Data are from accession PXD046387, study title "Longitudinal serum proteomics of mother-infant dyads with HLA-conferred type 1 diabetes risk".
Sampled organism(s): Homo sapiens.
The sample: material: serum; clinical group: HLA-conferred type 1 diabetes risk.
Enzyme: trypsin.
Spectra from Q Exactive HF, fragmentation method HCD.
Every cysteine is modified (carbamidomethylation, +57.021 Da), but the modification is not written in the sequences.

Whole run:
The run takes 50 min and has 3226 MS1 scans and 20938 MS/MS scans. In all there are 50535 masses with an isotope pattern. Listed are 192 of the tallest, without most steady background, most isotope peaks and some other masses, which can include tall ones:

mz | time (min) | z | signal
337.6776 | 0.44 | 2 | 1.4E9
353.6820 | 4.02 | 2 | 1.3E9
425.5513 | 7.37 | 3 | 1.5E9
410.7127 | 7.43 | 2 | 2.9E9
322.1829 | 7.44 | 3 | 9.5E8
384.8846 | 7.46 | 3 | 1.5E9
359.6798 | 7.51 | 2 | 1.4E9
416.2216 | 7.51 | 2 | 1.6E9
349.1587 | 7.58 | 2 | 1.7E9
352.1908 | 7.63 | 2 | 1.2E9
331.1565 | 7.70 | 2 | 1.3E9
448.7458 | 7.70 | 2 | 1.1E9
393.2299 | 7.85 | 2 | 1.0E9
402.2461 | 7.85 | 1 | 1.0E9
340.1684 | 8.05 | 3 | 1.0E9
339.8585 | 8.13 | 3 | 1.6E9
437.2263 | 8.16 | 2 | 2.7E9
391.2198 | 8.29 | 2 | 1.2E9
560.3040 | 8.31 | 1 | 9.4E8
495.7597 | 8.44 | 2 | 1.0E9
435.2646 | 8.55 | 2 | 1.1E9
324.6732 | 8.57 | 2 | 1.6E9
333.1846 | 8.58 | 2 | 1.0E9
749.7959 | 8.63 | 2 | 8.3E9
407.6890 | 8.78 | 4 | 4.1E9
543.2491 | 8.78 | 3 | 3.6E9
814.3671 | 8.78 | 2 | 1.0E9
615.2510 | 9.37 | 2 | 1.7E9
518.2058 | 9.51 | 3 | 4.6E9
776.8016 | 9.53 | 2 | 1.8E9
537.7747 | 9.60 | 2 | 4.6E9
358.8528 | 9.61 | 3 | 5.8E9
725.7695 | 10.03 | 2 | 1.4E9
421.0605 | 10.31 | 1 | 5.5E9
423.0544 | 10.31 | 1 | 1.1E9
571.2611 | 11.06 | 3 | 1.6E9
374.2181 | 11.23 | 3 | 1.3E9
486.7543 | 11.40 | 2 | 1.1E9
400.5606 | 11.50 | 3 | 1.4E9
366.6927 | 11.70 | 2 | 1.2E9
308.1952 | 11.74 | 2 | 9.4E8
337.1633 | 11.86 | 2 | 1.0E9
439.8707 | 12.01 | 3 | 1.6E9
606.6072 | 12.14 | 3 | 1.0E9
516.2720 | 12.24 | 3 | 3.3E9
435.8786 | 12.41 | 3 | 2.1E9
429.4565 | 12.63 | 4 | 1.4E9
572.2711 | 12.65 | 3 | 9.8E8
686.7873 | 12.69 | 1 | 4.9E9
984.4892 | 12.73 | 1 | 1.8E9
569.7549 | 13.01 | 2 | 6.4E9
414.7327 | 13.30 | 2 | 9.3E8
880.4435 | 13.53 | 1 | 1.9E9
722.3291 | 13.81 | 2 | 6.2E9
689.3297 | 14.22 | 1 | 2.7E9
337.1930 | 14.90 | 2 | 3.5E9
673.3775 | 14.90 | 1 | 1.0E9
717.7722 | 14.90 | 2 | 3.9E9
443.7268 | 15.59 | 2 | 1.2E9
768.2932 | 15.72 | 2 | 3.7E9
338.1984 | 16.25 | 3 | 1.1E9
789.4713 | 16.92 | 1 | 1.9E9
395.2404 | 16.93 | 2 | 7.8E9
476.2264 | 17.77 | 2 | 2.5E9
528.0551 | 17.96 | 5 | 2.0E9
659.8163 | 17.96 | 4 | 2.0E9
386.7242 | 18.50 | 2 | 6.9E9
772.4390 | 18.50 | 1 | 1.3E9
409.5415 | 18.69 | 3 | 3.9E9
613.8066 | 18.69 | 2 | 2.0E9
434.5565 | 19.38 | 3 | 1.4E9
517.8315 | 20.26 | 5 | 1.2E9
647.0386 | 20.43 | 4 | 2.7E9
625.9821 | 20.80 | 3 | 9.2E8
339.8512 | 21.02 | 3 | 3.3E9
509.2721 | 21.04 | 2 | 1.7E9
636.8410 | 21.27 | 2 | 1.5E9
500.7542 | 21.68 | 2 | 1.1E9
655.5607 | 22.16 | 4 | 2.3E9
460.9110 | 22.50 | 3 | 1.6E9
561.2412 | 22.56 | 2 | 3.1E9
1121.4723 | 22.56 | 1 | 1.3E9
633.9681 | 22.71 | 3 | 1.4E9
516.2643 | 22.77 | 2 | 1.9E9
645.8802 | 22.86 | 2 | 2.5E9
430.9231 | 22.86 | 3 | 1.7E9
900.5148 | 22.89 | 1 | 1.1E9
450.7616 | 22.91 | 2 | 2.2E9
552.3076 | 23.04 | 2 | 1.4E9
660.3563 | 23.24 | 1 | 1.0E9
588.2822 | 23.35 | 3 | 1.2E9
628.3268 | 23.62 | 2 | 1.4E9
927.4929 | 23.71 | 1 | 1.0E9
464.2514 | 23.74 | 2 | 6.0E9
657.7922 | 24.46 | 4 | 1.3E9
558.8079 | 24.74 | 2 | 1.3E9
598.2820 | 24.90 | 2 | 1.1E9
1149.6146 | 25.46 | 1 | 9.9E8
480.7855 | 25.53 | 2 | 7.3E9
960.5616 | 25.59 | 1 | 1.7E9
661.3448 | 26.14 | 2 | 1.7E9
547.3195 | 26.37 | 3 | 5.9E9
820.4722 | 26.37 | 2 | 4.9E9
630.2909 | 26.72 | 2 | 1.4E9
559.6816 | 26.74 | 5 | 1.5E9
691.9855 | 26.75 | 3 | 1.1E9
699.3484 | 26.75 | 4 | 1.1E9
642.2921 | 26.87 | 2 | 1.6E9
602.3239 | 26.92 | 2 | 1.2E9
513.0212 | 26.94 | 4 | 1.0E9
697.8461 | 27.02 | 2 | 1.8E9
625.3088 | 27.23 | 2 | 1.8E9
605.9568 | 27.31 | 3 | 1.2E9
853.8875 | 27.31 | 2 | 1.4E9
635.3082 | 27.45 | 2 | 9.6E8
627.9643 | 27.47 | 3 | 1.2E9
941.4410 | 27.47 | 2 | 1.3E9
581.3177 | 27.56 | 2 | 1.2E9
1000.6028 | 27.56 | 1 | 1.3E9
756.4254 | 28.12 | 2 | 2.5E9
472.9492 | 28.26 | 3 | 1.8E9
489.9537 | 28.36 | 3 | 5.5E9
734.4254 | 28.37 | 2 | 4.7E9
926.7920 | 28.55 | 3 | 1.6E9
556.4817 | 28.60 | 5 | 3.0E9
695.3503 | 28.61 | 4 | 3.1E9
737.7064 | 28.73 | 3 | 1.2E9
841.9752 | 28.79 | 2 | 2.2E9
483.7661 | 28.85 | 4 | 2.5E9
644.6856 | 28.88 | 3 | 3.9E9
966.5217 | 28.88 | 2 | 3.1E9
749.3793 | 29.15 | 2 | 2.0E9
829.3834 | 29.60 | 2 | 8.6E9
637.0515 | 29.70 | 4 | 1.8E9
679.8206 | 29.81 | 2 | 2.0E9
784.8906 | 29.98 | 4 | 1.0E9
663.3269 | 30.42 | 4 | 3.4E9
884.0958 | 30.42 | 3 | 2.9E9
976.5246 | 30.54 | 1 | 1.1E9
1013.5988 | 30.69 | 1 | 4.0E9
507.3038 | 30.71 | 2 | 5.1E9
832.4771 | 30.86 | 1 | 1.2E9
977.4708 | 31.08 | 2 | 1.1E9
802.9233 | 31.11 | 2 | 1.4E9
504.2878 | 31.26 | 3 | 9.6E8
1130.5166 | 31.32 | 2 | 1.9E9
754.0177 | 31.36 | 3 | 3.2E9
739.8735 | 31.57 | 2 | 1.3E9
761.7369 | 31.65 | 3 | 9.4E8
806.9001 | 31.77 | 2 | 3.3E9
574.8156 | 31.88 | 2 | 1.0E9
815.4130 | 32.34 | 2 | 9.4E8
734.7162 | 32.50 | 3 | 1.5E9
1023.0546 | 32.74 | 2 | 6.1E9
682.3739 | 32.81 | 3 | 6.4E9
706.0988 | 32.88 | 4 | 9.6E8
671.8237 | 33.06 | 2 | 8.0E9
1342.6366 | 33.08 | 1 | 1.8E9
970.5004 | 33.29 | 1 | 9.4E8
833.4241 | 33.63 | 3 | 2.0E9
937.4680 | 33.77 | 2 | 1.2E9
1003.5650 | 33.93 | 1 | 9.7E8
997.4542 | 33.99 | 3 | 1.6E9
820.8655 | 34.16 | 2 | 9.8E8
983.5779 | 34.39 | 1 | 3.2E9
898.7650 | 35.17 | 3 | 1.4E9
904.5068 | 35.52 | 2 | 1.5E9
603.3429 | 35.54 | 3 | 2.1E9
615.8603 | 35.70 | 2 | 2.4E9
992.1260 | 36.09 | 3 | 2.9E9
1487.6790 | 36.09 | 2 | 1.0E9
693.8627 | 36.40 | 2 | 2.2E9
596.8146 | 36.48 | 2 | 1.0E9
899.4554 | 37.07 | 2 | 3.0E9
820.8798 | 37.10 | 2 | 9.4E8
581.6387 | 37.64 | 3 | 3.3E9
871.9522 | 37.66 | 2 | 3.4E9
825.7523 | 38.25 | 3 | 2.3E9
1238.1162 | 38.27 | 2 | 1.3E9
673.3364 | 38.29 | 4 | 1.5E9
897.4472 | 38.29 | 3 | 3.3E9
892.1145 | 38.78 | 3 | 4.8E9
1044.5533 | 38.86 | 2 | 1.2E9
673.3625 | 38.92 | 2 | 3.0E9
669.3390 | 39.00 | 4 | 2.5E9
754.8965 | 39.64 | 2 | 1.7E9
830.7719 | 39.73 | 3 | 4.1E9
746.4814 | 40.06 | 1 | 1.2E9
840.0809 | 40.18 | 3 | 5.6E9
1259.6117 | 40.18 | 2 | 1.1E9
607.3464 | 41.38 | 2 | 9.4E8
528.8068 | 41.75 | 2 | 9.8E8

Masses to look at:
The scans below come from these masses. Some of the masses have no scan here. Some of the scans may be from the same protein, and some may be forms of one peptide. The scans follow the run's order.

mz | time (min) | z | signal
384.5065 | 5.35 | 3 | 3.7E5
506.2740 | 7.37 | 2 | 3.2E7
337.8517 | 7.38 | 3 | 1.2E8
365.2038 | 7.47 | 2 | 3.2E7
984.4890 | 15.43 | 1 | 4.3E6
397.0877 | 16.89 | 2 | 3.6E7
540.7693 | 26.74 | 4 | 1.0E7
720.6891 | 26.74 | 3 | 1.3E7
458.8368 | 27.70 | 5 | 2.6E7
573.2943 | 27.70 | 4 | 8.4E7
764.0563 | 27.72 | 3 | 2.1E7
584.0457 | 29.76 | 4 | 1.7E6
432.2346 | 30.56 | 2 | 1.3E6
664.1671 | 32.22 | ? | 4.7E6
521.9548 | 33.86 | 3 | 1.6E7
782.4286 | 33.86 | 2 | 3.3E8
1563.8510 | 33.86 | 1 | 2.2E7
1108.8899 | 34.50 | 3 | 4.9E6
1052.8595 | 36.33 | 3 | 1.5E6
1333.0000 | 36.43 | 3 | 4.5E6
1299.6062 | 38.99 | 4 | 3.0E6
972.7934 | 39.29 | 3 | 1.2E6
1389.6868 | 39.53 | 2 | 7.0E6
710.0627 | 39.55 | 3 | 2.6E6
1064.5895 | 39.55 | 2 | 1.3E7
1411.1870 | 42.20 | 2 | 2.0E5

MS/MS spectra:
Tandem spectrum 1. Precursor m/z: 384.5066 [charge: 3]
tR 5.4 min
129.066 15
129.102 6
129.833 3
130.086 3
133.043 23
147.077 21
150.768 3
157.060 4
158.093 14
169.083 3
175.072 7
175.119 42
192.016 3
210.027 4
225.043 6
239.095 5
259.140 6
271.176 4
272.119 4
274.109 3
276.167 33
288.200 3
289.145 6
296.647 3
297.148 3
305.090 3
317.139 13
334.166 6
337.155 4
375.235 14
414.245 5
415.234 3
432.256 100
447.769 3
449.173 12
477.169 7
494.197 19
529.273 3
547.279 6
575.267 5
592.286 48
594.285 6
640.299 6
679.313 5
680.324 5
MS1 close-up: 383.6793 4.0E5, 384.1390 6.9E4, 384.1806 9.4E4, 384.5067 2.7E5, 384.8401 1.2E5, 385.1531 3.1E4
Peak annotations: 175.119 [y1 +R], 276.167 [y2 +T], 375.235 [y3 +V], 432.256 [y4 +G], 547.279 [y5 +D], 317.139 [b2 +RC], 477.169 [b3 +C], 158.093 [y1-NH3], 259.140 [y2-NH3], 414.245 [y4-H2O], 415.234 [y4-NH3], 529.273 [y5-H2O], 289.145 [a2], 449.173 [a3], 133.043 [imm C(cam)]
Sequences that fit:
* RCCQDGVTR [99%]
Source protein: Complement C4-B (C4B, P0C0L5) (or a close relative)

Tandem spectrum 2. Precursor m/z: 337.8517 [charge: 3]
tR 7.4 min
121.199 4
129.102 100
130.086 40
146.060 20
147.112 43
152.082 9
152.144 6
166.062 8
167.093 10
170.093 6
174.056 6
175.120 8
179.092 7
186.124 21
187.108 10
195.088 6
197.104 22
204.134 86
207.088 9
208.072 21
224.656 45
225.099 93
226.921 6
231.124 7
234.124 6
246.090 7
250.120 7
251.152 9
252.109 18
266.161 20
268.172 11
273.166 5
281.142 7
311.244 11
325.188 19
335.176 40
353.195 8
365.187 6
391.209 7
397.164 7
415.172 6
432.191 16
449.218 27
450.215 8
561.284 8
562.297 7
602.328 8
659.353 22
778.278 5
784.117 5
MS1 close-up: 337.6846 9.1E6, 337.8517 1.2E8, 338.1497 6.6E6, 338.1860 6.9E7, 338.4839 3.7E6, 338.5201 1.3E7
Peak annotations: 147.112 [y1 +K], 204.134 [y2 +G], 335.176 [y3 +M], 449.218 [y4 +N], 562.297 [y5 +L], 659.353 [y6 +P], 225.099 [b2 +SH], 353.195 [b3 +K], 129.102 [y1-H2O], 130.086 [y1-NH3], 186.124 [y2-H2O], 187.108 [y2-NH3], 432.191 [y4-NH3], 207.088 [b2-H2O], 273.166 [b5-H2O²⁺], 197.104 [a2], 246.090 [internal NM], 266.161 [internal HK], 325.188 [internal PLN]
Sequences that fit:
* SHKPLNMGK [99%]
Source protein: Complement C4-B (C4B, P0C0L5) (or a close relative)

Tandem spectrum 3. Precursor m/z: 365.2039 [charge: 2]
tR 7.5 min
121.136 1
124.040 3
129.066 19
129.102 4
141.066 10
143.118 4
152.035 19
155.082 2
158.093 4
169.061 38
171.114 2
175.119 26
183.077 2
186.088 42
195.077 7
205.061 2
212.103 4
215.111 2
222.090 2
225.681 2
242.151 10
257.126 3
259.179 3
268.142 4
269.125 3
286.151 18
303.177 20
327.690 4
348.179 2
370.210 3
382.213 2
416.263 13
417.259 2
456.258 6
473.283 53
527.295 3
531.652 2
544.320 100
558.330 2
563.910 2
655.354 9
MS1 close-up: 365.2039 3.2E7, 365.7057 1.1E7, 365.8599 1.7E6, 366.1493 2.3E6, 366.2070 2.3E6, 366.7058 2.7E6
Peak annotations: 175.119 [y1 +R], 303.177 [y2 +Q], 416.263 [y3 +L], 473.283 [y4 +G], 544.320 [y5 +A], 186.088 [b2 +GQ], 257.126 [b3 +A], 286.151 [y2-NH3], 456.258 [y4-NH3], 527.295 [y5-NH3], 655.354 [y6-NH3], 169.061 [b2-NH3], 158.093 [a2], 129.066 [internal AG], 143.118 [internal GL-CO], 171.114 [internal GL], 242.151 [internal LQ], 370.210 [internal QAGL]
Sequences that fit:
* GQAGLQR [99%]
Source protein: Complement C4-B (C4B, P0C0L5) (or a close relative)

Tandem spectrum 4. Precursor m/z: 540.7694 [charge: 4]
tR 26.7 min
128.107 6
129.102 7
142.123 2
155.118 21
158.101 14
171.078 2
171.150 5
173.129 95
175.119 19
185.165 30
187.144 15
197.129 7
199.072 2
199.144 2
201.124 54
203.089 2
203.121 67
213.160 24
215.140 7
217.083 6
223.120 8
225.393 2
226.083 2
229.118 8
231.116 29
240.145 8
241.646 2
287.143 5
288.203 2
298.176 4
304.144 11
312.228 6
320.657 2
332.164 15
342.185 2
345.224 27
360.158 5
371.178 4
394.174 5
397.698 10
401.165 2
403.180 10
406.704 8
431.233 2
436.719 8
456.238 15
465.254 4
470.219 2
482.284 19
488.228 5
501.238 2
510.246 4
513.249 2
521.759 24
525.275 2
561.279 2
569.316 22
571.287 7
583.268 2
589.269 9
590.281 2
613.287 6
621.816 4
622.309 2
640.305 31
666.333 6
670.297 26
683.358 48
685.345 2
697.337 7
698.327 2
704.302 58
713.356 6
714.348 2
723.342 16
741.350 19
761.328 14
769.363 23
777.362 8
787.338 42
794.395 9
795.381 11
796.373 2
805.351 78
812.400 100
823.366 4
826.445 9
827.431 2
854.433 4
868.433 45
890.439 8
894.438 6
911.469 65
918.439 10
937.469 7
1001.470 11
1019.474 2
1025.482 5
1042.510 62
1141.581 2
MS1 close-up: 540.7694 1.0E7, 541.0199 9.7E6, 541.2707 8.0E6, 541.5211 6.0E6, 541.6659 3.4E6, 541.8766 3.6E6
Peak annotations: 175.119 [y1 +R], 288.203 [y2 +L], 345.224 [y3 +G], 482.284 [y4 +H], 241.646 [y4²⁺], 569.316 [y5 +S], 683.358 [y6 +N], 342.185 [y6²⁺], 812.400 [y7 +E], 406.704 [y7²⁺], 911.469 [y8 +V], 456.238 [y8²⁺], 1042.510 [y9 +M], 521.759 [y9²⁺], 1141.581 [y10 +V], 571.287 [y10²⁺], 621.816 [y11²⁺ +T], 304.144 [b2 +M(ox)R], 488.228 [b4 +PS], 704.302 [b6 +TD], 805.351 [b7 +T], 403.180 [b7²⁺], 918.439 [b8 +I], 1019.474 [b9 +T], 510.246 [b9²⁺], 796.373 [b14²⁺], 465.254 [y4-NH3], 666.333 [y6-NH3], 794.395 [y7-H2O], 795.381 [y7-NH3], 397.698 [y7-H2O²⁺], 894.438 [y8-NH3], 1025.482 [y9-NH3], 513.249 [y9-NH3²⁺], 240.145 [b2-CH4SO], 470.219 [b4-H2O], 525.275 [b5-CH4SO], 640.305 [b6-CH4SO], 741.350 [b7-CH4SO], 787.338 [b7-H2O], 394.174 [b7-H2O²⁺], 854.433 [b8-CH4SO], 1001.470 [b9-H2O], 501.238 [b9-H2O²⁺], 890.439 [a8], 173.129 [internal TV-CO], 187.144 [internal TI-CO], 197.129 [internal TI-H2O], 199.072 [internal TD-H2O], 201.124 [internal TV], 203.121 [internal VM-CO], 215.140 [internal TI], 217.083 [internal TD], 229.118 [internal VE], 231.116 [internal VM], 332.164 [internal TVM], 360.158 [internal MVE], 401.165 [internal PSTD], 431.233 [internal TVMV]
Sequences that fit:
* M(ox)RPSTDTITVMVENSHGLR [99%]
Source protein: Complement C4-B (C4B, P0C0L5) (or a close relative)

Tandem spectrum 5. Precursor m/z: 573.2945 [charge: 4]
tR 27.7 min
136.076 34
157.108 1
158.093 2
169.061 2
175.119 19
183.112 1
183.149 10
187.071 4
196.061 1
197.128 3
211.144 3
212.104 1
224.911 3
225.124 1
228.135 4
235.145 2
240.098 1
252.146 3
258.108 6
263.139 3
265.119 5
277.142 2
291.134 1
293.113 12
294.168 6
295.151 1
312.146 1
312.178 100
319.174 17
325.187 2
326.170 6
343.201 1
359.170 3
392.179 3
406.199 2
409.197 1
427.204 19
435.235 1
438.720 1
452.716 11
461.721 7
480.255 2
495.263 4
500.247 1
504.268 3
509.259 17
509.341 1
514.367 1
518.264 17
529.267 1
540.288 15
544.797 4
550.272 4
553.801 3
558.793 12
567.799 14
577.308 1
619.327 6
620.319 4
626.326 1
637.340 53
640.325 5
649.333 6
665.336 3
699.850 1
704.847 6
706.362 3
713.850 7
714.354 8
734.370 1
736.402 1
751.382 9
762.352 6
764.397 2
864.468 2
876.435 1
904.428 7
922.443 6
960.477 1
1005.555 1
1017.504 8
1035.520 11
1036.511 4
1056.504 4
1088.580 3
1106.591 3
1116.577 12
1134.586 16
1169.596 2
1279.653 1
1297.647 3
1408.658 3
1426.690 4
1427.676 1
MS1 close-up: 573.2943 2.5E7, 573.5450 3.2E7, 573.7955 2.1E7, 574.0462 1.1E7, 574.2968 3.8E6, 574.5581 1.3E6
Peak annotations: 175.119 [y1 +R], 312.178 [y2 +H], 427.204 [y3 +D], 540.288 [y4 +L], 637.340 [y5 +P], 319.174 [y5²⁺], 751.382 [y6 +N], 864.468 [y7 +L], 187.071 [b2 +EG], 258.108 [b3 +A], 922.443 [b8], 461.721 [b8²⁺], 1035.520 [b9 +L], 518.264 [b9²⁺], 1134.586 [b10 +V], 567.799 [b10²⁺], 1297.647 [b11 +Y], 649.333 [b11²⁺], 1426.690 [b12 +E], 713.850 [b12²⁺], 157.108 [y1-H2O], 158.093 [y1-NH3], 294.168 [y2-H2O], 295.151 [y2-NH3], 409.197 [y3-H2O], 619.327 [y5-H2O], 620.319 [y5-NH3], 169.061 [b2-H2O], 240.098 [b3-H2O], 904.428 [b8-H2O], 452.716 [b8-H2O²⁺], 1017.504 [b9-H2O], 509.259 [b9-H2O²⁺], 1116.577 [b10-H2O], 558.793 [b10-H2O²⁺], 1279.653 [b11-H2O], 640.325 [b11-H2O²⁺], 704.847 [b12-H2O²⁺], 1106.591 [a10], 183.149 [internal PL-CO], 211.144 [internal PL], 212.104 [internal NP], 228.135 [internal LN], 235.145 [internal VY-CO], 263.139 [internal VY], 265.119 [internal YE-CO], 293.113 [internal YE], 325.187 [internal LNP], 326.170 [internal PLD], 392.179 [internal VYE], 406.199 [internal YEL], 136.076 [imm Y], 714.354 [b12²⁺ M+1]
Sequences that fit:
* EGAIHREELVYELNPLDHR [99%]
Source protein: Complement C4-B (C4B, P0C0L5) (or a close relative)

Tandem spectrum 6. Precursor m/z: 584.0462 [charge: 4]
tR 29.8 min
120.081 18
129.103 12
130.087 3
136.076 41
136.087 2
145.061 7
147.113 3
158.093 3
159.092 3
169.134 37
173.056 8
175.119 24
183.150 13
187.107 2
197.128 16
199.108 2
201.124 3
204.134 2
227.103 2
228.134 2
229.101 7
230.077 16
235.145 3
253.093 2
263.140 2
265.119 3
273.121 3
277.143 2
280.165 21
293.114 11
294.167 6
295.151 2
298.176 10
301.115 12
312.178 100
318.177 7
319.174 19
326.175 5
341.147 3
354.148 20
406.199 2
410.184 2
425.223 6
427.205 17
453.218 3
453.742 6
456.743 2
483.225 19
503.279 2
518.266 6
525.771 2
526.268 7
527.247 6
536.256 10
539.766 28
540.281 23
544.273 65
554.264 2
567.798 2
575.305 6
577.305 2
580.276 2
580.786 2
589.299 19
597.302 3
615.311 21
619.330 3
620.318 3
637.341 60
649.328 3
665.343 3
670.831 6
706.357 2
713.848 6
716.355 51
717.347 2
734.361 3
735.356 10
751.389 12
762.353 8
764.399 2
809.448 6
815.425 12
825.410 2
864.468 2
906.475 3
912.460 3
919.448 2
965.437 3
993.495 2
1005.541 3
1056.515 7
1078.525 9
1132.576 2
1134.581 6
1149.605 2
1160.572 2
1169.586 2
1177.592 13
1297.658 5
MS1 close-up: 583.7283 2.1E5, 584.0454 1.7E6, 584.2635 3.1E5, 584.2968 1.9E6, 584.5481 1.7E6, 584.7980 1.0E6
Against scan 5, the neutral mass is about 43.01 Da heavier. Shared peaks include scan 5's y1, y2, y3, y4, y5, y5²⁺, y6 and y7. Moved by the same mass, divided by the ion's charge: scan 5's b2 to 230.077, b3 to 301.115, b8 to 965.437, b8²⁺ to 483.225, b9 to 1078.525.
Peak annotations: 175.119 [y1 +R], 312.178 [y2 +H], 427.205 [y3 +D], 540.281 [y4 +L], 637.341 [y5 +P], 319.174 [y5²⁺], 751.389 [y6 +N], 864.468 [y7 +L], 993.495 [y8 +E], 173.056 [b1 +(carb)-E], 230.077 [b2 +G], 301.115 [b3 +A], 965.437 [b8], 483.225 [b8²⁺], 1078.525 [b9 +L], 539.766 [b9²⁺], 1177.592 [b10 +V], 589.299 [b10²⁺], 670.831 [b11²⁺ +Y], 735.356 [b12²⁺ +E], 158.093 [y1-NH3], 294.167 [y2-H2O], 295.151 [y2-NH3], 410.184 [y3-NH3], 619.330 [y5-H2O], 620.318 [y5-NH3], 734.361 [y6-NH3], 1160.572 [b10-NH3], 580.786 [b10-NH3²⁺], 145.061 [a1], 273.121 [a3], 1149.605 [a10], 228.134 [internal LN], 235.145 [internal VY-CO], 253.093 [internal DH], 263.140 [internal VY], 265.119 [internal YE-CO], 293.114 [internal YE], 406.199 [internal YEL], 136.076 [imm Y]
Sequences that fit:
* (carb)-EGAIHREELVYELNPLDHR [90%]
Source protein: Complement C4-B (C4B, P0C0L5) (or a close relative)

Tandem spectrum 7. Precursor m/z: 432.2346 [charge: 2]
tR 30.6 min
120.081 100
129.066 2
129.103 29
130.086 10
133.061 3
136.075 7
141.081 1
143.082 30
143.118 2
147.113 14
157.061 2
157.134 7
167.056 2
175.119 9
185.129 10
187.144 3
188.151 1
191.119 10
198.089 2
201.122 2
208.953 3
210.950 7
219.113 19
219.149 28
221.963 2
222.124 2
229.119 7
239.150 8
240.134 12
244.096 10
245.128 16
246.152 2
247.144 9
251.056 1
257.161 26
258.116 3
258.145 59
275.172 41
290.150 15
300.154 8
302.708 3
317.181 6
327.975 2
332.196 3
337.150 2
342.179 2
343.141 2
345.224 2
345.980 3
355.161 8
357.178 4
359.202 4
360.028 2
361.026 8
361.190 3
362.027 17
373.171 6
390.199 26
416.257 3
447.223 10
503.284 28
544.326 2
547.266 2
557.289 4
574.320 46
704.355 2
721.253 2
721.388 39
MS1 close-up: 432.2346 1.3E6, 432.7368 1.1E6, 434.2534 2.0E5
Peak annotations: 147.113 [y1 +K], 275.172 [y2 +Q], 390.199 [y3 +D], 503.284 [y4 +L], 574.320 [y5 +A], 721.388 [y6 +F], 143.082 [b1 +(carb)-V], 290.150 [b2 +F], 361.190 [b3 +A], 129.103 [y1-H2O], 130.086 [y1-NH3], 257.161 [y2-H2O], 258.145 [y2-NH3], 373.171 [y3-NH3], 557.289 [y5-NH3], 157.134 [internal AL-CO], 185.129 [internal AL], 191.119 [internal FA-CO], 201.122 [internal LD-CO], 219.113 [internal FA], 229.119 [internal LD], 300.154 [internal ALD], 332.196 [internal FAL], 357.178 [internal LDQ], 447.223 [internal FALD], 120.081 [imm F]
Sequences that fit:
* (carb)-VFALDQK [85%]
Source protein: Complement C4-B (C4B, P0C0L5) (or a close relative)

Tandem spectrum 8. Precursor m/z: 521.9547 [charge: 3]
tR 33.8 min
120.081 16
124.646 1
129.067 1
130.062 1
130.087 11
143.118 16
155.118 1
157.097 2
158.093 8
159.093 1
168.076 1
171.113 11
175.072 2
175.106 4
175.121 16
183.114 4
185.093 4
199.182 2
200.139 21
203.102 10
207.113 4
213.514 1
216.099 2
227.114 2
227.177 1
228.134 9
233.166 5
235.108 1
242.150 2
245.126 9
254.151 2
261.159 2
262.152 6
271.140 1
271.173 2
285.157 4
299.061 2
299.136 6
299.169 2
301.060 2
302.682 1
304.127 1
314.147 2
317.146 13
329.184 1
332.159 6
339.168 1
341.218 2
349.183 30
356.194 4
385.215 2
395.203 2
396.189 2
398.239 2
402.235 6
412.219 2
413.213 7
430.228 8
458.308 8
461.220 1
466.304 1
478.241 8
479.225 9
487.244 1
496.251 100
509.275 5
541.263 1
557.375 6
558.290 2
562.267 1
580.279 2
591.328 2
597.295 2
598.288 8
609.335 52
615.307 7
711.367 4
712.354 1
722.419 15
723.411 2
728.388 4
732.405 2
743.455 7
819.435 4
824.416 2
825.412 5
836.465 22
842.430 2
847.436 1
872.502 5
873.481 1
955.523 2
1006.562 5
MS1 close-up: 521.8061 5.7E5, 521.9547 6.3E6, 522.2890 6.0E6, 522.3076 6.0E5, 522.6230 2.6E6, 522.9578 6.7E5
Peak annotations: 175.121 [y1 +R], 262.152 [y2 +S], 349.183 [y3 +S], 496.251 [y4 +F], 609.335 [y5 +L], 722.419 [y6 +L], 836.465 [y7 +N], 1006.562 [y9 +GI], 203.102 [b2 +TT], 317.146 [b3 +N], 430.228 [b4 +I], 558.290 [b5 +Q], 615.307 [b6 +G], 728.388 [b7 +I], 842.430 [b8 +N], 955.523 [b9 +L], 158.093 [y1-NH3], 245.126 [y2-NH3], 332.159 [y3-NH3], 478.241 [y4-H2O], 479.225 [y4-NH3], 591.328 [y5-H2O], 819.435 [y7-NH3], 185.093 [b2-H2O], 299.136 [b3-H2O], 412.219 [b4-H2O], 541.263 [b5-NH3], 597.295 [b6-H2O], 598.288 [b6-NH3], 711.367 [b7-NH3], 824.416 [b8-H2O], 825.412 [b8-NH3], 175.106 [a2], 402.235 [a4], 143.118 [internal GI-CO], 171.113 [internal GI], 175.072 [internal SS], 199.182 [internal LL-CO], 200.139 [internal NI-CO], 207.113 [internal FS-CO], 216.099 [internal TN], 227.177 [internal LL], 228.134 [internal NI], 233.166 [internal LF-CO], 235.108 [internal FS], 242.150 [internal IQ], 261.159 [internal LF], 285.157 [internal GIN], 299.169 [internal IQG], 329.184 [internal TNI], 341.218 [internal INL], 356.194 [internal NIQ], 398.239 [internal GINL], 413.213 [internal NIQG], 120.081 [imm F]
Sequences that fit:
* TTNIQGINLLFSSR [99%]
Source protein: Complement C4-B (C4B, P0C0L5) (or a close relative)

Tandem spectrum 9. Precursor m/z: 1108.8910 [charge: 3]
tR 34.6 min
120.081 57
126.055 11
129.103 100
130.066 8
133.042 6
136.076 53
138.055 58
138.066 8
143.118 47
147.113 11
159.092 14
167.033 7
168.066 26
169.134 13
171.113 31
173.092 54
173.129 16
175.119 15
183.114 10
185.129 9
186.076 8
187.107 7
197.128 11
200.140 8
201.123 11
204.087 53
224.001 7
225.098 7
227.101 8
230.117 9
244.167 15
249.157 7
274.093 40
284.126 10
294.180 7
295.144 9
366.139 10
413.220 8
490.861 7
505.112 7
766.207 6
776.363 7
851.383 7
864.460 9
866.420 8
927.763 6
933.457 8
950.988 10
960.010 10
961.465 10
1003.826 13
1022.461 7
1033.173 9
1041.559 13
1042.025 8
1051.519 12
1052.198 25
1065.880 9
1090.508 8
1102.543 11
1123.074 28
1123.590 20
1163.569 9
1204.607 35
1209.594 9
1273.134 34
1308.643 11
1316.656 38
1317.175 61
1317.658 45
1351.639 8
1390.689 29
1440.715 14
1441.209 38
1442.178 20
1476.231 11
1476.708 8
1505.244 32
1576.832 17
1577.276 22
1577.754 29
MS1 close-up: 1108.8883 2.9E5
Peak annotations: 147.113 [y1 +K], 244.167 [y2 +P], 187.107 [y3²⁺ +E], 960.010 [y16²⁺], 1041.559 [y17²⁺ +Y], 1123.074 [y18²⁺ +Y], 1204.607 [y19²⁺ +Y], 1273.134 [y20²⁺ +H], 1316.656 [y21²⁺ +S], 1440.715 [y23²⁺ +TF], 1476.231 [y24²⁺ +A], 1051.519 [y27³⁺ +GSG], 171.113 [b2 +AV], 129.103 [y1-H2O], 143.118 [a2], 200.140 [a3], 1102.543 [precursor-NH3³⁺], 120.081 [imm F], 136.076 [imm Y], 1441.209 [y23²⁺ M+1]
Sequences that fit:
* AVGSGATFSHYYYMILSRGQIVFMNREPK isolated at M+2 [90%]
Source protein: Complement C4-B (C4B, P0C0L5) (or a close relative)

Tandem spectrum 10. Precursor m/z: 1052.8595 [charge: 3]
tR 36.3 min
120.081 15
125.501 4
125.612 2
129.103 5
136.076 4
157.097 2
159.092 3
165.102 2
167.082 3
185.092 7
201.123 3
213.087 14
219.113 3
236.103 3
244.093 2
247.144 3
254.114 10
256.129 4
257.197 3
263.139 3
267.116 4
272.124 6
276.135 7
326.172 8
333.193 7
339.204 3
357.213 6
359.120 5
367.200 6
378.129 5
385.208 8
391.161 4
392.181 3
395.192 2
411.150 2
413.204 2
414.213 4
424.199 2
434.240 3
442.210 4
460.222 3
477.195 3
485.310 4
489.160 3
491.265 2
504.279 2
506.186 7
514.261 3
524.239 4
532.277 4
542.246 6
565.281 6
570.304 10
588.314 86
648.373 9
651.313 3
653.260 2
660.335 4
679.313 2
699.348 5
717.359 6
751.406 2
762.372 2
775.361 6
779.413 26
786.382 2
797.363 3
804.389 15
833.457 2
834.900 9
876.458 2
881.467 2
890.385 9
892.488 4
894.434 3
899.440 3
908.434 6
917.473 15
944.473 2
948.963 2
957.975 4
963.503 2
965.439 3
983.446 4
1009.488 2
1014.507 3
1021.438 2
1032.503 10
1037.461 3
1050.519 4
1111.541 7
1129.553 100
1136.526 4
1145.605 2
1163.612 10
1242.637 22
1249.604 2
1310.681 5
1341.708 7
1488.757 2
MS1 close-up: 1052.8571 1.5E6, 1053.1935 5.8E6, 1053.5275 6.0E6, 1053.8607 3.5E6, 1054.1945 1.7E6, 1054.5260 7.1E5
Peak annotations: 333.193 [y2 +WK], 434.240 [y3 +T], 491.265 [y4 +G], 588.314 [y5 +P], 717.359 [y6 +E], 804.389 [y7 +S], 917.473 [y8 +I], 1032.503 [y9 +D], 1129.553 [y10 +P], 565.281 [y10²⁺], 1242.637 [y11 +I], 1341.708 [y12 +V], 257.197 [b2 +KK], 129.103 [b2²⁺], 485.310 [b4 +EV], 648.373 [b5 +Y], 779.413 [b6 +M], 876.458 [b7 +P], 963.503 [b8 +S], 1050.519 [b9 +S], 1163.612 [b10 +I], 1310.681 [b11 +F], 834.900 [b14²⁺ +QDD], 908.434 [b15²⁺ +F], 957.975 [b16²⁺ +V], 1014.507 [b17²⁺ +I], 570.304 [y5-H2O], 699.348 [y6-H2O], 786.382 [y7-H2O], 1111.541 [y10-H2O], 1145.605 [b10-H2O], 899.440 [b15-H2O²⁺], 948.963 [b16-H2O²⁺], 157.097 [internal PS-CO], 167.082 [internal PS-H2O], 185.092 [internal PS], 201.123 [internal SI], 213.087 [internal PD], 244.093 [internal QD], 247.144 [internal FV], 254.114 [internal PSS-H2O], 256.129 [internal PGT], 263.139 [internal VY], 272.124 [internal PSS], 276.135 [internal FQ], 326.172 [internal IPD], 339.204 [internal KEV-H2O], 357.213 [internal KEV], 359.120 [internal QDD], 378.129 [internal DDF], 385.208 [internal PSSI], 391.161 [internal FQD], 392.181 [internal EVY], 413.204 [internal PDIS], 442.210 [internal PGTW], 477.195 [internal DDFV], 506.186 [internal FQDD], 532.277 [internal PSSIF], 542.246 [internal PDISE], 660.335 [internal PSSIFQ], 120.081 [imm F], 136.076 [imm Y], 159.092 [imm W]
Sequences that fit:
* KKEVYMPSSIFQDDFVIPDISEPGTWK [99%]
Source protein: Complement C4-B (C4B, P0C0L5) (or a close relative)

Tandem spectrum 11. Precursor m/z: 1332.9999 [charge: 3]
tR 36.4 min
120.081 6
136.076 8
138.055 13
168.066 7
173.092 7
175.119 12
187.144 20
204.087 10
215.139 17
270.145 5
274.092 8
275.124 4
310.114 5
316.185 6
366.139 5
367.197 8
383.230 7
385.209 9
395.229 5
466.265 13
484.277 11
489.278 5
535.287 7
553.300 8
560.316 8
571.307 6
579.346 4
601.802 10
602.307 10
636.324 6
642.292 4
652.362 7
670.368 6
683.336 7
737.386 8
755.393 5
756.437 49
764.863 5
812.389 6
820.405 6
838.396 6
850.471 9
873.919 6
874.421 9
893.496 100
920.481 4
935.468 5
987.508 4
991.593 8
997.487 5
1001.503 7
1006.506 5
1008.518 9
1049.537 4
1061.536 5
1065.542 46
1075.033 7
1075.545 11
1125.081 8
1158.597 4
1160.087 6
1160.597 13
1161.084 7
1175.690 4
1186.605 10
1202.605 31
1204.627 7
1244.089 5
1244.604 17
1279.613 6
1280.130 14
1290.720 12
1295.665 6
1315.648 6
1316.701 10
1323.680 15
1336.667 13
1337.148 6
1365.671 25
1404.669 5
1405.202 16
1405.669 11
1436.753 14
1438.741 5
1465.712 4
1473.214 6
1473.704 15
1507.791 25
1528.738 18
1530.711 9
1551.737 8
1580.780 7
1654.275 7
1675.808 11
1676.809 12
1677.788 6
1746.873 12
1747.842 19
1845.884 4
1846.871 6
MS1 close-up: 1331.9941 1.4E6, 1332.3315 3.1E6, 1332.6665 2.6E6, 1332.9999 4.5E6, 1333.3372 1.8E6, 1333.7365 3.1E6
Peak annotations: 175.119 [y1 +R], 489.278 [y4 +NSL], 560.316 [y5 +A], 756.437 [y7 +PV], 893.496 [y8 +H], 1008.518 [y9 +D], 1065.542 [y10 +G], 1202.605 [y11 +H], 601.802 [y11²⁺], 1365.671 [y12 +Y], 683.336 [y12²⁺], 1528.738 [y13 +Y], 764.863 [y13²⁺], 1675.808 [y14 +F], 838.396 [y14²⁺], 873.919 [y15²⁺ +A], 1845.884 [y16 +V], 1244.089 [y21²⁺], 1279.613 [y22²⁺ +A], 1404.669 [y24²⁺ +HL], 1473.214 [y25²⁺ +H], 1530.711 [y26²⁺ +D], 1746.873 [y30²⁺], 215.139 [b2 +TL], 316.185 [b3 +T], 1049.537 [b10], 1186.605 [b11 +H], 1323.680 [b12 +H], 1436.753 [b13 +L], 1507.791 [b14 +A], 1001.503 [b18²⁺], 1075.033 [b19²⁺ +F], 1160.087 [b21²⁺ +VA], 385.209 [b4-H2O], 484.277 [b5-H2O], 571.307 [b6-H2O], 670.368 [b7-H2O], 187.144 [a2], 1295.665 [a12], 275.124 [internal HH], 310.114 [internal HGD], 642.292 [internal PSFYF], 120.081 [imm F], 136.076 [imm Y], 602.307 [y11²⁺ M+1], 874.421 [y15²⁺ M+1], 1160.597 [b21²⁺ M+1], 1473.704 [y25²⁺ M+1], 1676.809 [y14 M+1]
Sequences that fit:
* TLTSVSVFVDHHLAPSFYFVAFYYHGDHPVANSLR isolated at M+3 [99%]
Source protein: Complement C4-B (C4B, P0C0L5) (or a close relative)

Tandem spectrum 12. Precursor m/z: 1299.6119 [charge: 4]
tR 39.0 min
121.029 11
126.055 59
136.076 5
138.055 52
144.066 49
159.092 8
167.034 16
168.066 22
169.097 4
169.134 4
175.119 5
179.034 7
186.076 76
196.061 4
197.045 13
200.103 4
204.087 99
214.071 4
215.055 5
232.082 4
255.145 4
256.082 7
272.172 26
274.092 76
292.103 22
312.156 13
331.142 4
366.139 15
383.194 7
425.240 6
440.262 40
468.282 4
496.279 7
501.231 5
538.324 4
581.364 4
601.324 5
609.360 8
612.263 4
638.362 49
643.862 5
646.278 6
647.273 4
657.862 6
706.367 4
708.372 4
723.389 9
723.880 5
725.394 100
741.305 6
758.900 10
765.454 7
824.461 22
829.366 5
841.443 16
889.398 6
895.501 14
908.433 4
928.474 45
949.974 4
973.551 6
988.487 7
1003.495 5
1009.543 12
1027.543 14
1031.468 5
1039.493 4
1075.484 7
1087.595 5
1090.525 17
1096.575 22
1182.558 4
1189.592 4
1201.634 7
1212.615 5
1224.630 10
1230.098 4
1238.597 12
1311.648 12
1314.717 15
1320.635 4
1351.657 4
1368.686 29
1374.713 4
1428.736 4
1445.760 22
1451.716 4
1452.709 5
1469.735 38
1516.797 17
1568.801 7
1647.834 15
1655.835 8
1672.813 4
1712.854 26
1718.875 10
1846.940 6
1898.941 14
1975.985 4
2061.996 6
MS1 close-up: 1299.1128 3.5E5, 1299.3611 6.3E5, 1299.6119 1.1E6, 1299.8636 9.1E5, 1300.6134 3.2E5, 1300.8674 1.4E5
Peak annotations: none made
Sequences that fit: unidentified

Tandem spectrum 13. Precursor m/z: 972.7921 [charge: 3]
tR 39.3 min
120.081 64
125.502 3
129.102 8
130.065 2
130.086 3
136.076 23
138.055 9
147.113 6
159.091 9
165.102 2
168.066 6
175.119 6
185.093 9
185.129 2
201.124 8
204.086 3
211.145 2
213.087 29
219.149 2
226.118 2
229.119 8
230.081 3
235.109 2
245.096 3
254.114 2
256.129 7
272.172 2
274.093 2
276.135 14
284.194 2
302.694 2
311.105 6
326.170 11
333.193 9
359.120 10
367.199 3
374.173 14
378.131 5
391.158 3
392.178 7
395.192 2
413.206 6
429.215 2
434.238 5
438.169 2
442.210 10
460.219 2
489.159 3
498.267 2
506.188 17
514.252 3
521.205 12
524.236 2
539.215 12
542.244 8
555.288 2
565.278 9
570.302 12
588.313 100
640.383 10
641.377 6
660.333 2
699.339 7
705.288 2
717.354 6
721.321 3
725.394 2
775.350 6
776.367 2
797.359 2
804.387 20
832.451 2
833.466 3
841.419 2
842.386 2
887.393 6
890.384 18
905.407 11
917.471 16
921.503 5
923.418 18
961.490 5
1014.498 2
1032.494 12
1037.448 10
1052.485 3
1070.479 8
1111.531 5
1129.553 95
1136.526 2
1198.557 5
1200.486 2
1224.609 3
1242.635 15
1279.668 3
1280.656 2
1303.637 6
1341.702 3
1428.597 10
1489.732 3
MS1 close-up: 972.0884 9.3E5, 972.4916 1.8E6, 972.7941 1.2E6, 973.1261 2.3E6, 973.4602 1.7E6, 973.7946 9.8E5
Compared with scan 10, this peptide measures about 240.20 Da lighter. Recurring here: scan 10's y6, y7, y8, y9, y10, y10²⁺, y11 and y12. Shifted by that mass: that scan's b6 to 539.215 (b4 here), b10 to 923.418 (b8 here), b11 to 1070.479 (b9 here).
Peak annotations: 147.113 [y1 +K], 333.193 [y2 +W], 434.238 [y3 +T], 588.313 [y5 +PG], 717.354 [y6 +E], 804.387 [y7 +S], 917.471 [y8 +I], 1032.494 [y9 +D], 1129.553 [y10 +P], 565.278 [y10²⁺], 1242.635 [y11 +I], 1341.702 [y12 +V], 229.119 [b2 +EV], 392.178 [b3 +Y], 539.215 [b4 +M(ox)], 923.418 [b8], 1070.479 [b9 +F], 1198.557 [b10 +Q], 1428.597 [b12 +DD], 129.102 [y1-H2O], 130.086 [y1-NH3], 570.302 [y5-H2O], 699.339 [y6-H2O], 1014.498 [y9-H2O], 1111.531 [y10-H2O], 1224.609 [y11-H2O], 374.173 [b3-H2O], 521.205 [b4-H2O], 705.288 [b6-H2O], 905.407 [b8-H2O], 1052.485 [b9-H2O], 201.124 [a2], 185.093 [internal PS], 211.145 [internal IP], 213.087 [internal PD], 245.096 [internal M(ox)P], 256.129 [internal PGT], 276.135 [internal FQ], 311.105 [internal YM(ox)], 326.170 [internal IPD], 359.120 [internal QDD], 378.131 [internal DDF], 391.158 [internal FQD], 413.206 [internal PDIS], 442.210 [internal PGTW], 506.188 [internal FQDD], 542.244 [internal PDISE], 660.333 [internal PSSIFQ], 120.081 [imm F], 136.076 [imm Y], 159.091 [imm W]
Sequences that fit:
* EVYM(ox)PSSIFQDDFVIPDISEPGTWK [99%]
Source protein: Complement C4-B (C4B, P0C0L5) (or a close relative)

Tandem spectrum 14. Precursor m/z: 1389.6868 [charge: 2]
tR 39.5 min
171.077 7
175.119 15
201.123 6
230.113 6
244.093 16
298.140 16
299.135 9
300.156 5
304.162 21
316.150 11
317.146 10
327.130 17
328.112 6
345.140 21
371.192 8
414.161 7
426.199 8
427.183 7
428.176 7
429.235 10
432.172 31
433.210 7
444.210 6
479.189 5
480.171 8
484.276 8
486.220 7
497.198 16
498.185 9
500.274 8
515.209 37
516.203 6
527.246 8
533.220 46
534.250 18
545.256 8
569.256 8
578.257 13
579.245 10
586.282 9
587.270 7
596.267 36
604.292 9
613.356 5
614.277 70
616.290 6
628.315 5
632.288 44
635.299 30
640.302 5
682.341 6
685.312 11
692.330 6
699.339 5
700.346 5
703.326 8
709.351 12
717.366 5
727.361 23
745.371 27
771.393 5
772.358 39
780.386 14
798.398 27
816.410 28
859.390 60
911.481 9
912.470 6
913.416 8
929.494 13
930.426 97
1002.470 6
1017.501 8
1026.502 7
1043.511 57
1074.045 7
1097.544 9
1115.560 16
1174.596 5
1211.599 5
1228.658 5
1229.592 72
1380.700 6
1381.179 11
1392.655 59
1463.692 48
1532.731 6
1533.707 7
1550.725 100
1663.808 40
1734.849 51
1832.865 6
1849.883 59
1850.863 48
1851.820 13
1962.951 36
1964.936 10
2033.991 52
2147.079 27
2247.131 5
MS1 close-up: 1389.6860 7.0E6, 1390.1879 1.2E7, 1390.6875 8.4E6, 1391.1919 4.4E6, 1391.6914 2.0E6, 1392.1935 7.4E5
Peak annotations: 175.119 [y1 +R], 304.162 [y2 +E], 534.250 [y4 +TE], 635.299 [y5 +T], 772.358 [y6 +H], 859.390 [y7 +S], 930.426 [y8 +A], 1043.511 [y9 +I], 1229.592 [y10 +W], 1392.655 [y11 +Y], 1463.692 [y12 +A], 1550.725 [y13 +S], 1663.808 [y14 +L], 1734.849 [y15 +A], 1849.883 [y16 +D], 1962.951 [y17 +L], 2033.991 [y18 +A], 1017.501 [y18²⁺], 2147.079 [y19 +I], 1074.045 [y19²⁺], 317.146 [b3 +STQ], 432.172 [b4 +D], 533.220 [b5 +T], 632.288 [b6 +V], 745.371 [b7 +I], 816.410 [b8 +A], 929.494 [b9 +L], 1115.560 [b11 +DA], 1533.707 [y13-NH3], 171.077 [b2-H2O], 299.135 [b3-H2O], 414.161 [b4-H2O], 515.209 [b5-H2O], 614.277 [b6-H2O], 727.361 [b7-H2O], 798.398 [b8-H2O], 911.481 [b9-H2O], 912.470 [b9-NH3], 1026.502 [b10-H2O], 1097.544 [b11-H2O], 604.292 [a6], 1381.179 [precursor-NH3²⁺], 201.123 [internal TV], 230.113 [internal TQ], 244.093 [internal QD], 298.140 [internal DTV-H2O], 300.156 [internal ALD], 316.150 [internal DTV], 327.130 [internal TQD-H2O], 345.140 [internal TQD], 371.192 [internal ALDA], 429.235 [internal DTVI], 444.210 [internal QDTV]
Sequences that fit:
* STQDTVIALDALSAYWIASHTTEER [99%]
Source protein: Complement C4-B (C4B, P0C0L5) (or a close relative)

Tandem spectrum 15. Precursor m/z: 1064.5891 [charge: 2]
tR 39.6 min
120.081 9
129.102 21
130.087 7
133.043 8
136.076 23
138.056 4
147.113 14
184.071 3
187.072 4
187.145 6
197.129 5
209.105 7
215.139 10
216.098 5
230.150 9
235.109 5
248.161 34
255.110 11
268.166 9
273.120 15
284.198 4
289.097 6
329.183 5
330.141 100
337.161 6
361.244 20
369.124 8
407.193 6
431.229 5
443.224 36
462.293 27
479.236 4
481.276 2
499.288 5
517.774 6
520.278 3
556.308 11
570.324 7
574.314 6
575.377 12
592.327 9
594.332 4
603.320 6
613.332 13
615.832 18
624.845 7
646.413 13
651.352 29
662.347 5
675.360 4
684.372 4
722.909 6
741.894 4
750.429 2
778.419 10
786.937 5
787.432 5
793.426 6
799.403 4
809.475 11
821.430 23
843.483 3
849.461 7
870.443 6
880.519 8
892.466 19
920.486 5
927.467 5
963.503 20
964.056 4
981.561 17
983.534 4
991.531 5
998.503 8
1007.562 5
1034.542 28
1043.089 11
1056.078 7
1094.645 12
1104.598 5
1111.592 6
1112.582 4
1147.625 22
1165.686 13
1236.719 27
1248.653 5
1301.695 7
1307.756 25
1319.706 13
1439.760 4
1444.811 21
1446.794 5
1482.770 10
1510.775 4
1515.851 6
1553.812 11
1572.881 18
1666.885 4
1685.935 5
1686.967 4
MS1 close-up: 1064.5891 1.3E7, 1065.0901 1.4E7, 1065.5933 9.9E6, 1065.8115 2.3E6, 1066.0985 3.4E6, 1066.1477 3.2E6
Peak annotations: 147.113 [y1 +K], 248.161 [y2 +T], 361.244 [y3 +L], 462.293 [y4 +T], 575.377 [y5 +L], 646.413 [y6 +A], 809.475 [y7 +Y], 880.519 [y8 +A], 981.561 [y9 +T], 1094.645 [y10 +I], 1165.686 [y11 +A], 1236.719 [y12 +A], 1307.756 [y13 +A], 1444.811 [y14 +H], 722.909 [y14²⁺], 1515.851 [y15 +A], 1572.881 [y16 +G], 786.937 [y16²⁺], 1685.935 [y17 +L], 843.483 [y17²⁺], 964.056 [y20²⁺ +AGL], 1007.562 [y21²⁺ +S], 273.120 [b3 +(carb)-ASA], 330.141 [b4 +G], 443.224 [b5 +L], 556.308 [b6 +L], 613.332 [b7 +G], 684.372 [b8 +A], 821.430 [b9 +H], 892.466 [b10 +A], 963.503 [b11 +A], 1034.542 [b12 +A], 517.774 [b12²⁺], 1147.625 [b13 +I], 574.314 [b13²⁺], 1248.653 [b14 +T], 624.845 [b14²⁺], 1319.706 [b15 +A], 1482.770 [b16 +Y], 741.894 [b16²⁺], 1553.812 [b17 +A], 1666.885 [b18 +L], 991.531 [b21²⁺ +TLT], 129.102 [y1-H2O], 130.087 [y1-NH3], 230.150 [y2-H2O], 778.419 [y16-NH3²⁺], 184.071 [b2-H2O], 255.110 [b3-H2O], 615.832 [b14-H2O²⁺], 1301.695 [b15-H2O], 651.352 [b15-H2O²⁺], 793.426 [a9], 1056.078 [precursor-NH3²⁺], 187.145 [internal IT-CO], 197.129 [internal IT-H2O], 209.105 [internal AH], 215.139 [internal IT], 216.098 [internal SAG], 235.109 [internal AY], 284.198 [internal GLL], 329.183 [internal SAGL], 337.161 [internal GAHA], 407.193 [internal TAYA], 136.076 [imm Y], 787.432 [y16²⁺ M+1]
Sequences that fit:
* (carb)-ASAGLLGAHAAAITAYALTLTK [90%]
Source protein: Complement C4-B (C4B, P0C0L5) (or a close relative)

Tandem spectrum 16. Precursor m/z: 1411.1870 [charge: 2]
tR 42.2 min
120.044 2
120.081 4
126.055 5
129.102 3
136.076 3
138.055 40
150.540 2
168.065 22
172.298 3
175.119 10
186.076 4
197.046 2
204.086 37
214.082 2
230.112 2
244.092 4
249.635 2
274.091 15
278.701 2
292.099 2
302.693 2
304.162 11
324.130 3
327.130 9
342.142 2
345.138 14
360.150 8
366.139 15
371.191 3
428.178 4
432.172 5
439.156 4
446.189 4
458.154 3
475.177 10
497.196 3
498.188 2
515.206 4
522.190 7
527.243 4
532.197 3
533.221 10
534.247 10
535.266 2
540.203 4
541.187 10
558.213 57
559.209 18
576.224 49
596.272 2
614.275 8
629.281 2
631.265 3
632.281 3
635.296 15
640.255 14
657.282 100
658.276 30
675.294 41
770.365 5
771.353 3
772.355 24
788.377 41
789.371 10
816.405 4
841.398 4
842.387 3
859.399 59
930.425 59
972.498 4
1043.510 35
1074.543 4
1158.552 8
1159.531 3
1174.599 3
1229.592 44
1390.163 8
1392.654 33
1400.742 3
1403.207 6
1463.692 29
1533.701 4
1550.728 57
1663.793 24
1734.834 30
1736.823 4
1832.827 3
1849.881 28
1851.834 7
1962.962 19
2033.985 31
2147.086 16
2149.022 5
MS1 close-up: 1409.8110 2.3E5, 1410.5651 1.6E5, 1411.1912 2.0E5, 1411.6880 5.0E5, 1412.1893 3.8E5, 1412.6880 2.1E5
Relative to scan 14, this peptide measures about 43.00 Da heavier. Recurring here: scan 14's y11, y12, y13, y14, y15, y16, y18 and y19. Moved by the same mass: scan 14's b3 to 360.150, b4 to 475.177, b5 to 576.224, b6 to 675.294, b7 to 788.377.
Peak annotations: 175.119 [y1 +R], 304.162 [y2 +E], 534.247 [y4 +TE], 635.296 [y5 +T], 772.355 [y6 +H], 930.425 [y8 +AS], 1043.510 [y9 +I], 1229.592 [y10 +W], 1392.654 [y11 +Y], 1463.692 [y12 +A], 1550.728 [y13 +S], 1663.793 [y14 +L], 1734.834 [y15 +A], 1849.881 [y16 +D], 2033.985 [y18 +AL], 2147.086 [y19 +I], 360.150 [b3 +(carb)-STQ], 475.177 [b4 +D], 576.224 [b5 +T], 675.294 [b6 +V], 788.377 [b7 +I], 972.498 [b9 +AL], 1158.552 [b11 +DA], 1962.962 [b18], 1533.701 [y13-NH3], 1832.827 [y16-NH3], 214.082 [b2-H2O], 342.142 [b3-H2O], 458.154 [b4-NH3], 558.213 [b5-H2O], 657.282 [b6-H2O], 658.276 [b6-NH3], 770.365 [b7-H2O], 771.353 [b7-NH3], 841.398 [b8-H2O], 842.387 [b8-NH3], 230.112 [internal TQ], 244.092 [internal QD], 327.130 [internal TQD-H2O], 345.138 [internal TQD], 371.191 [internal ALDA], 446.189 [internal TQDT], 136.076 [imm Y]
Sequences that fit:
* (carb)-STQDTVIALDALSAYWIASHTTEER [90%]
Source protein: Complement C4-B (C4B, P0C0L5) (or a close relative)

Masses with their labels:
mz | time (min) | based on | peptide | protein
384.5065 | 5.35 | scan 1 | RCCQDGVTR | C4B (or a close relative)
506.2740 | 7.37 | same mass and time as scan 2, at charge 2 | SHKPLNMGK | C4B (or a close relative)
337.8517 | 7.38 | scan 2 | SHKPLNMGK | C4B (or a close relative)
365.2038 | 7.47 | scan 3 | GQAGLQR | C4B (or a close relative)
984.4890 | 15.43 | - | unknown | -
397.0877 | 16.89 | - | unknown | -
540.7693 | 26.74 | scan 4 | M(ox)RPSTDTITVMVENSHGLR | C4B (or a close relative)
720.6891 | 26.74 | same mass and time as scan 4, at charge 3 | M(ox)RPSTDTITVMVENSHGLR | C4B (or a close relative)
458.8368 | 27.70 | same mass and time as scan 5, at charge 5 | EGAIHREELVYELNPLDHR | C4B (or a close relative)
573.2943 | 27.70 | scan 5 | EGAIHREELVYELNPLDHR | C4B (or a close relative)
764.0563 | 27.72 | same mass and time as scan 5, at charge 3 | EGAIHREELVYELNPLDHR | C4B (or a close relative)
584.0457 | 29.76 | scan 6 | (carb)-EGAIHREELVYELNPLDHR | C4B (or a close relative)
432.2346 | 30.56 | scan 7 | (carb)-VFALDQK | C4B (or a close relative)
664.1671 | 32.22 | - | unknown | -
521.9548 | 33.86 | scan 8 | TTNIQGINLLFSSR | C4B (or a close relative)
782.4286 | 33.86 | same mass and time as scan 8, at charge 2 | TTNIQGINLLFSSR | C4B (or a close relative)
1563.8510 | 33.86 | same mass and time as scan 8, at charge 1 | TTNIQGINLLFSSR | C4B (or a close relative)
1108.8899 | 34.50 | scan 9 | AVGSGATFSHYYYMILSRGQIVFMNREPK isolated at M+2 | C4B (or a close relative)
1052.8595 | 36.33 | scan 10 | KKEVYMPSSIFQDDFVIPDISEPGTWK | C4B (or a close relative)
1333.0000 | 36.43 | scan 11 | TLTSVSVFVDHHLAPSFYFVAFYYHGDHPVANSLR isolated at M+3 | C4B (or a close relative)
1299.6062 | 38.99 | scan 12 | unknown | -
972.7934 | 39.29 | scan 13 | EVYM(ox)PSSIFQDDFVIPDISEPGTWK | C4B (or a close relative)
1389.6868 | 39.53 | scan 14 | STQDTVIALDALSAYWIASHTTEER | C4B (or a close relative)
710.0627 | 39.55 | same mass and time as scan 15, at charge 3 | (carb)-ASAGLLGAHAAAITAYALTLTK | C4B (or a close relative)
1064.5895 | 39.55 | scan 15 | (carb)-ASAGLLGAHAAAITAYALTLTK | C4B (or a close relative)
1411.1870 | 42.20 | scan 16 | (carb)-STQDTVIALDALSAYWIASHTTEER | C4B (or a close relative)

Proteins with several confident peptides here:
- Scans 1, 2, 3, 4, 5, 6, 7, 8, 9, 10, 11, 13, 14, 15 and 16: 13 peptides of Complement C4-B (C4B, P0C0L5). These scans cover residues 124-137, 160-185, 188-214, 495-523, 525-559, 615-623, 701-709, 750-756, 936-954, 1183-1204 and 1301-1325 of its 1744 residues. Each could also come from a close relative.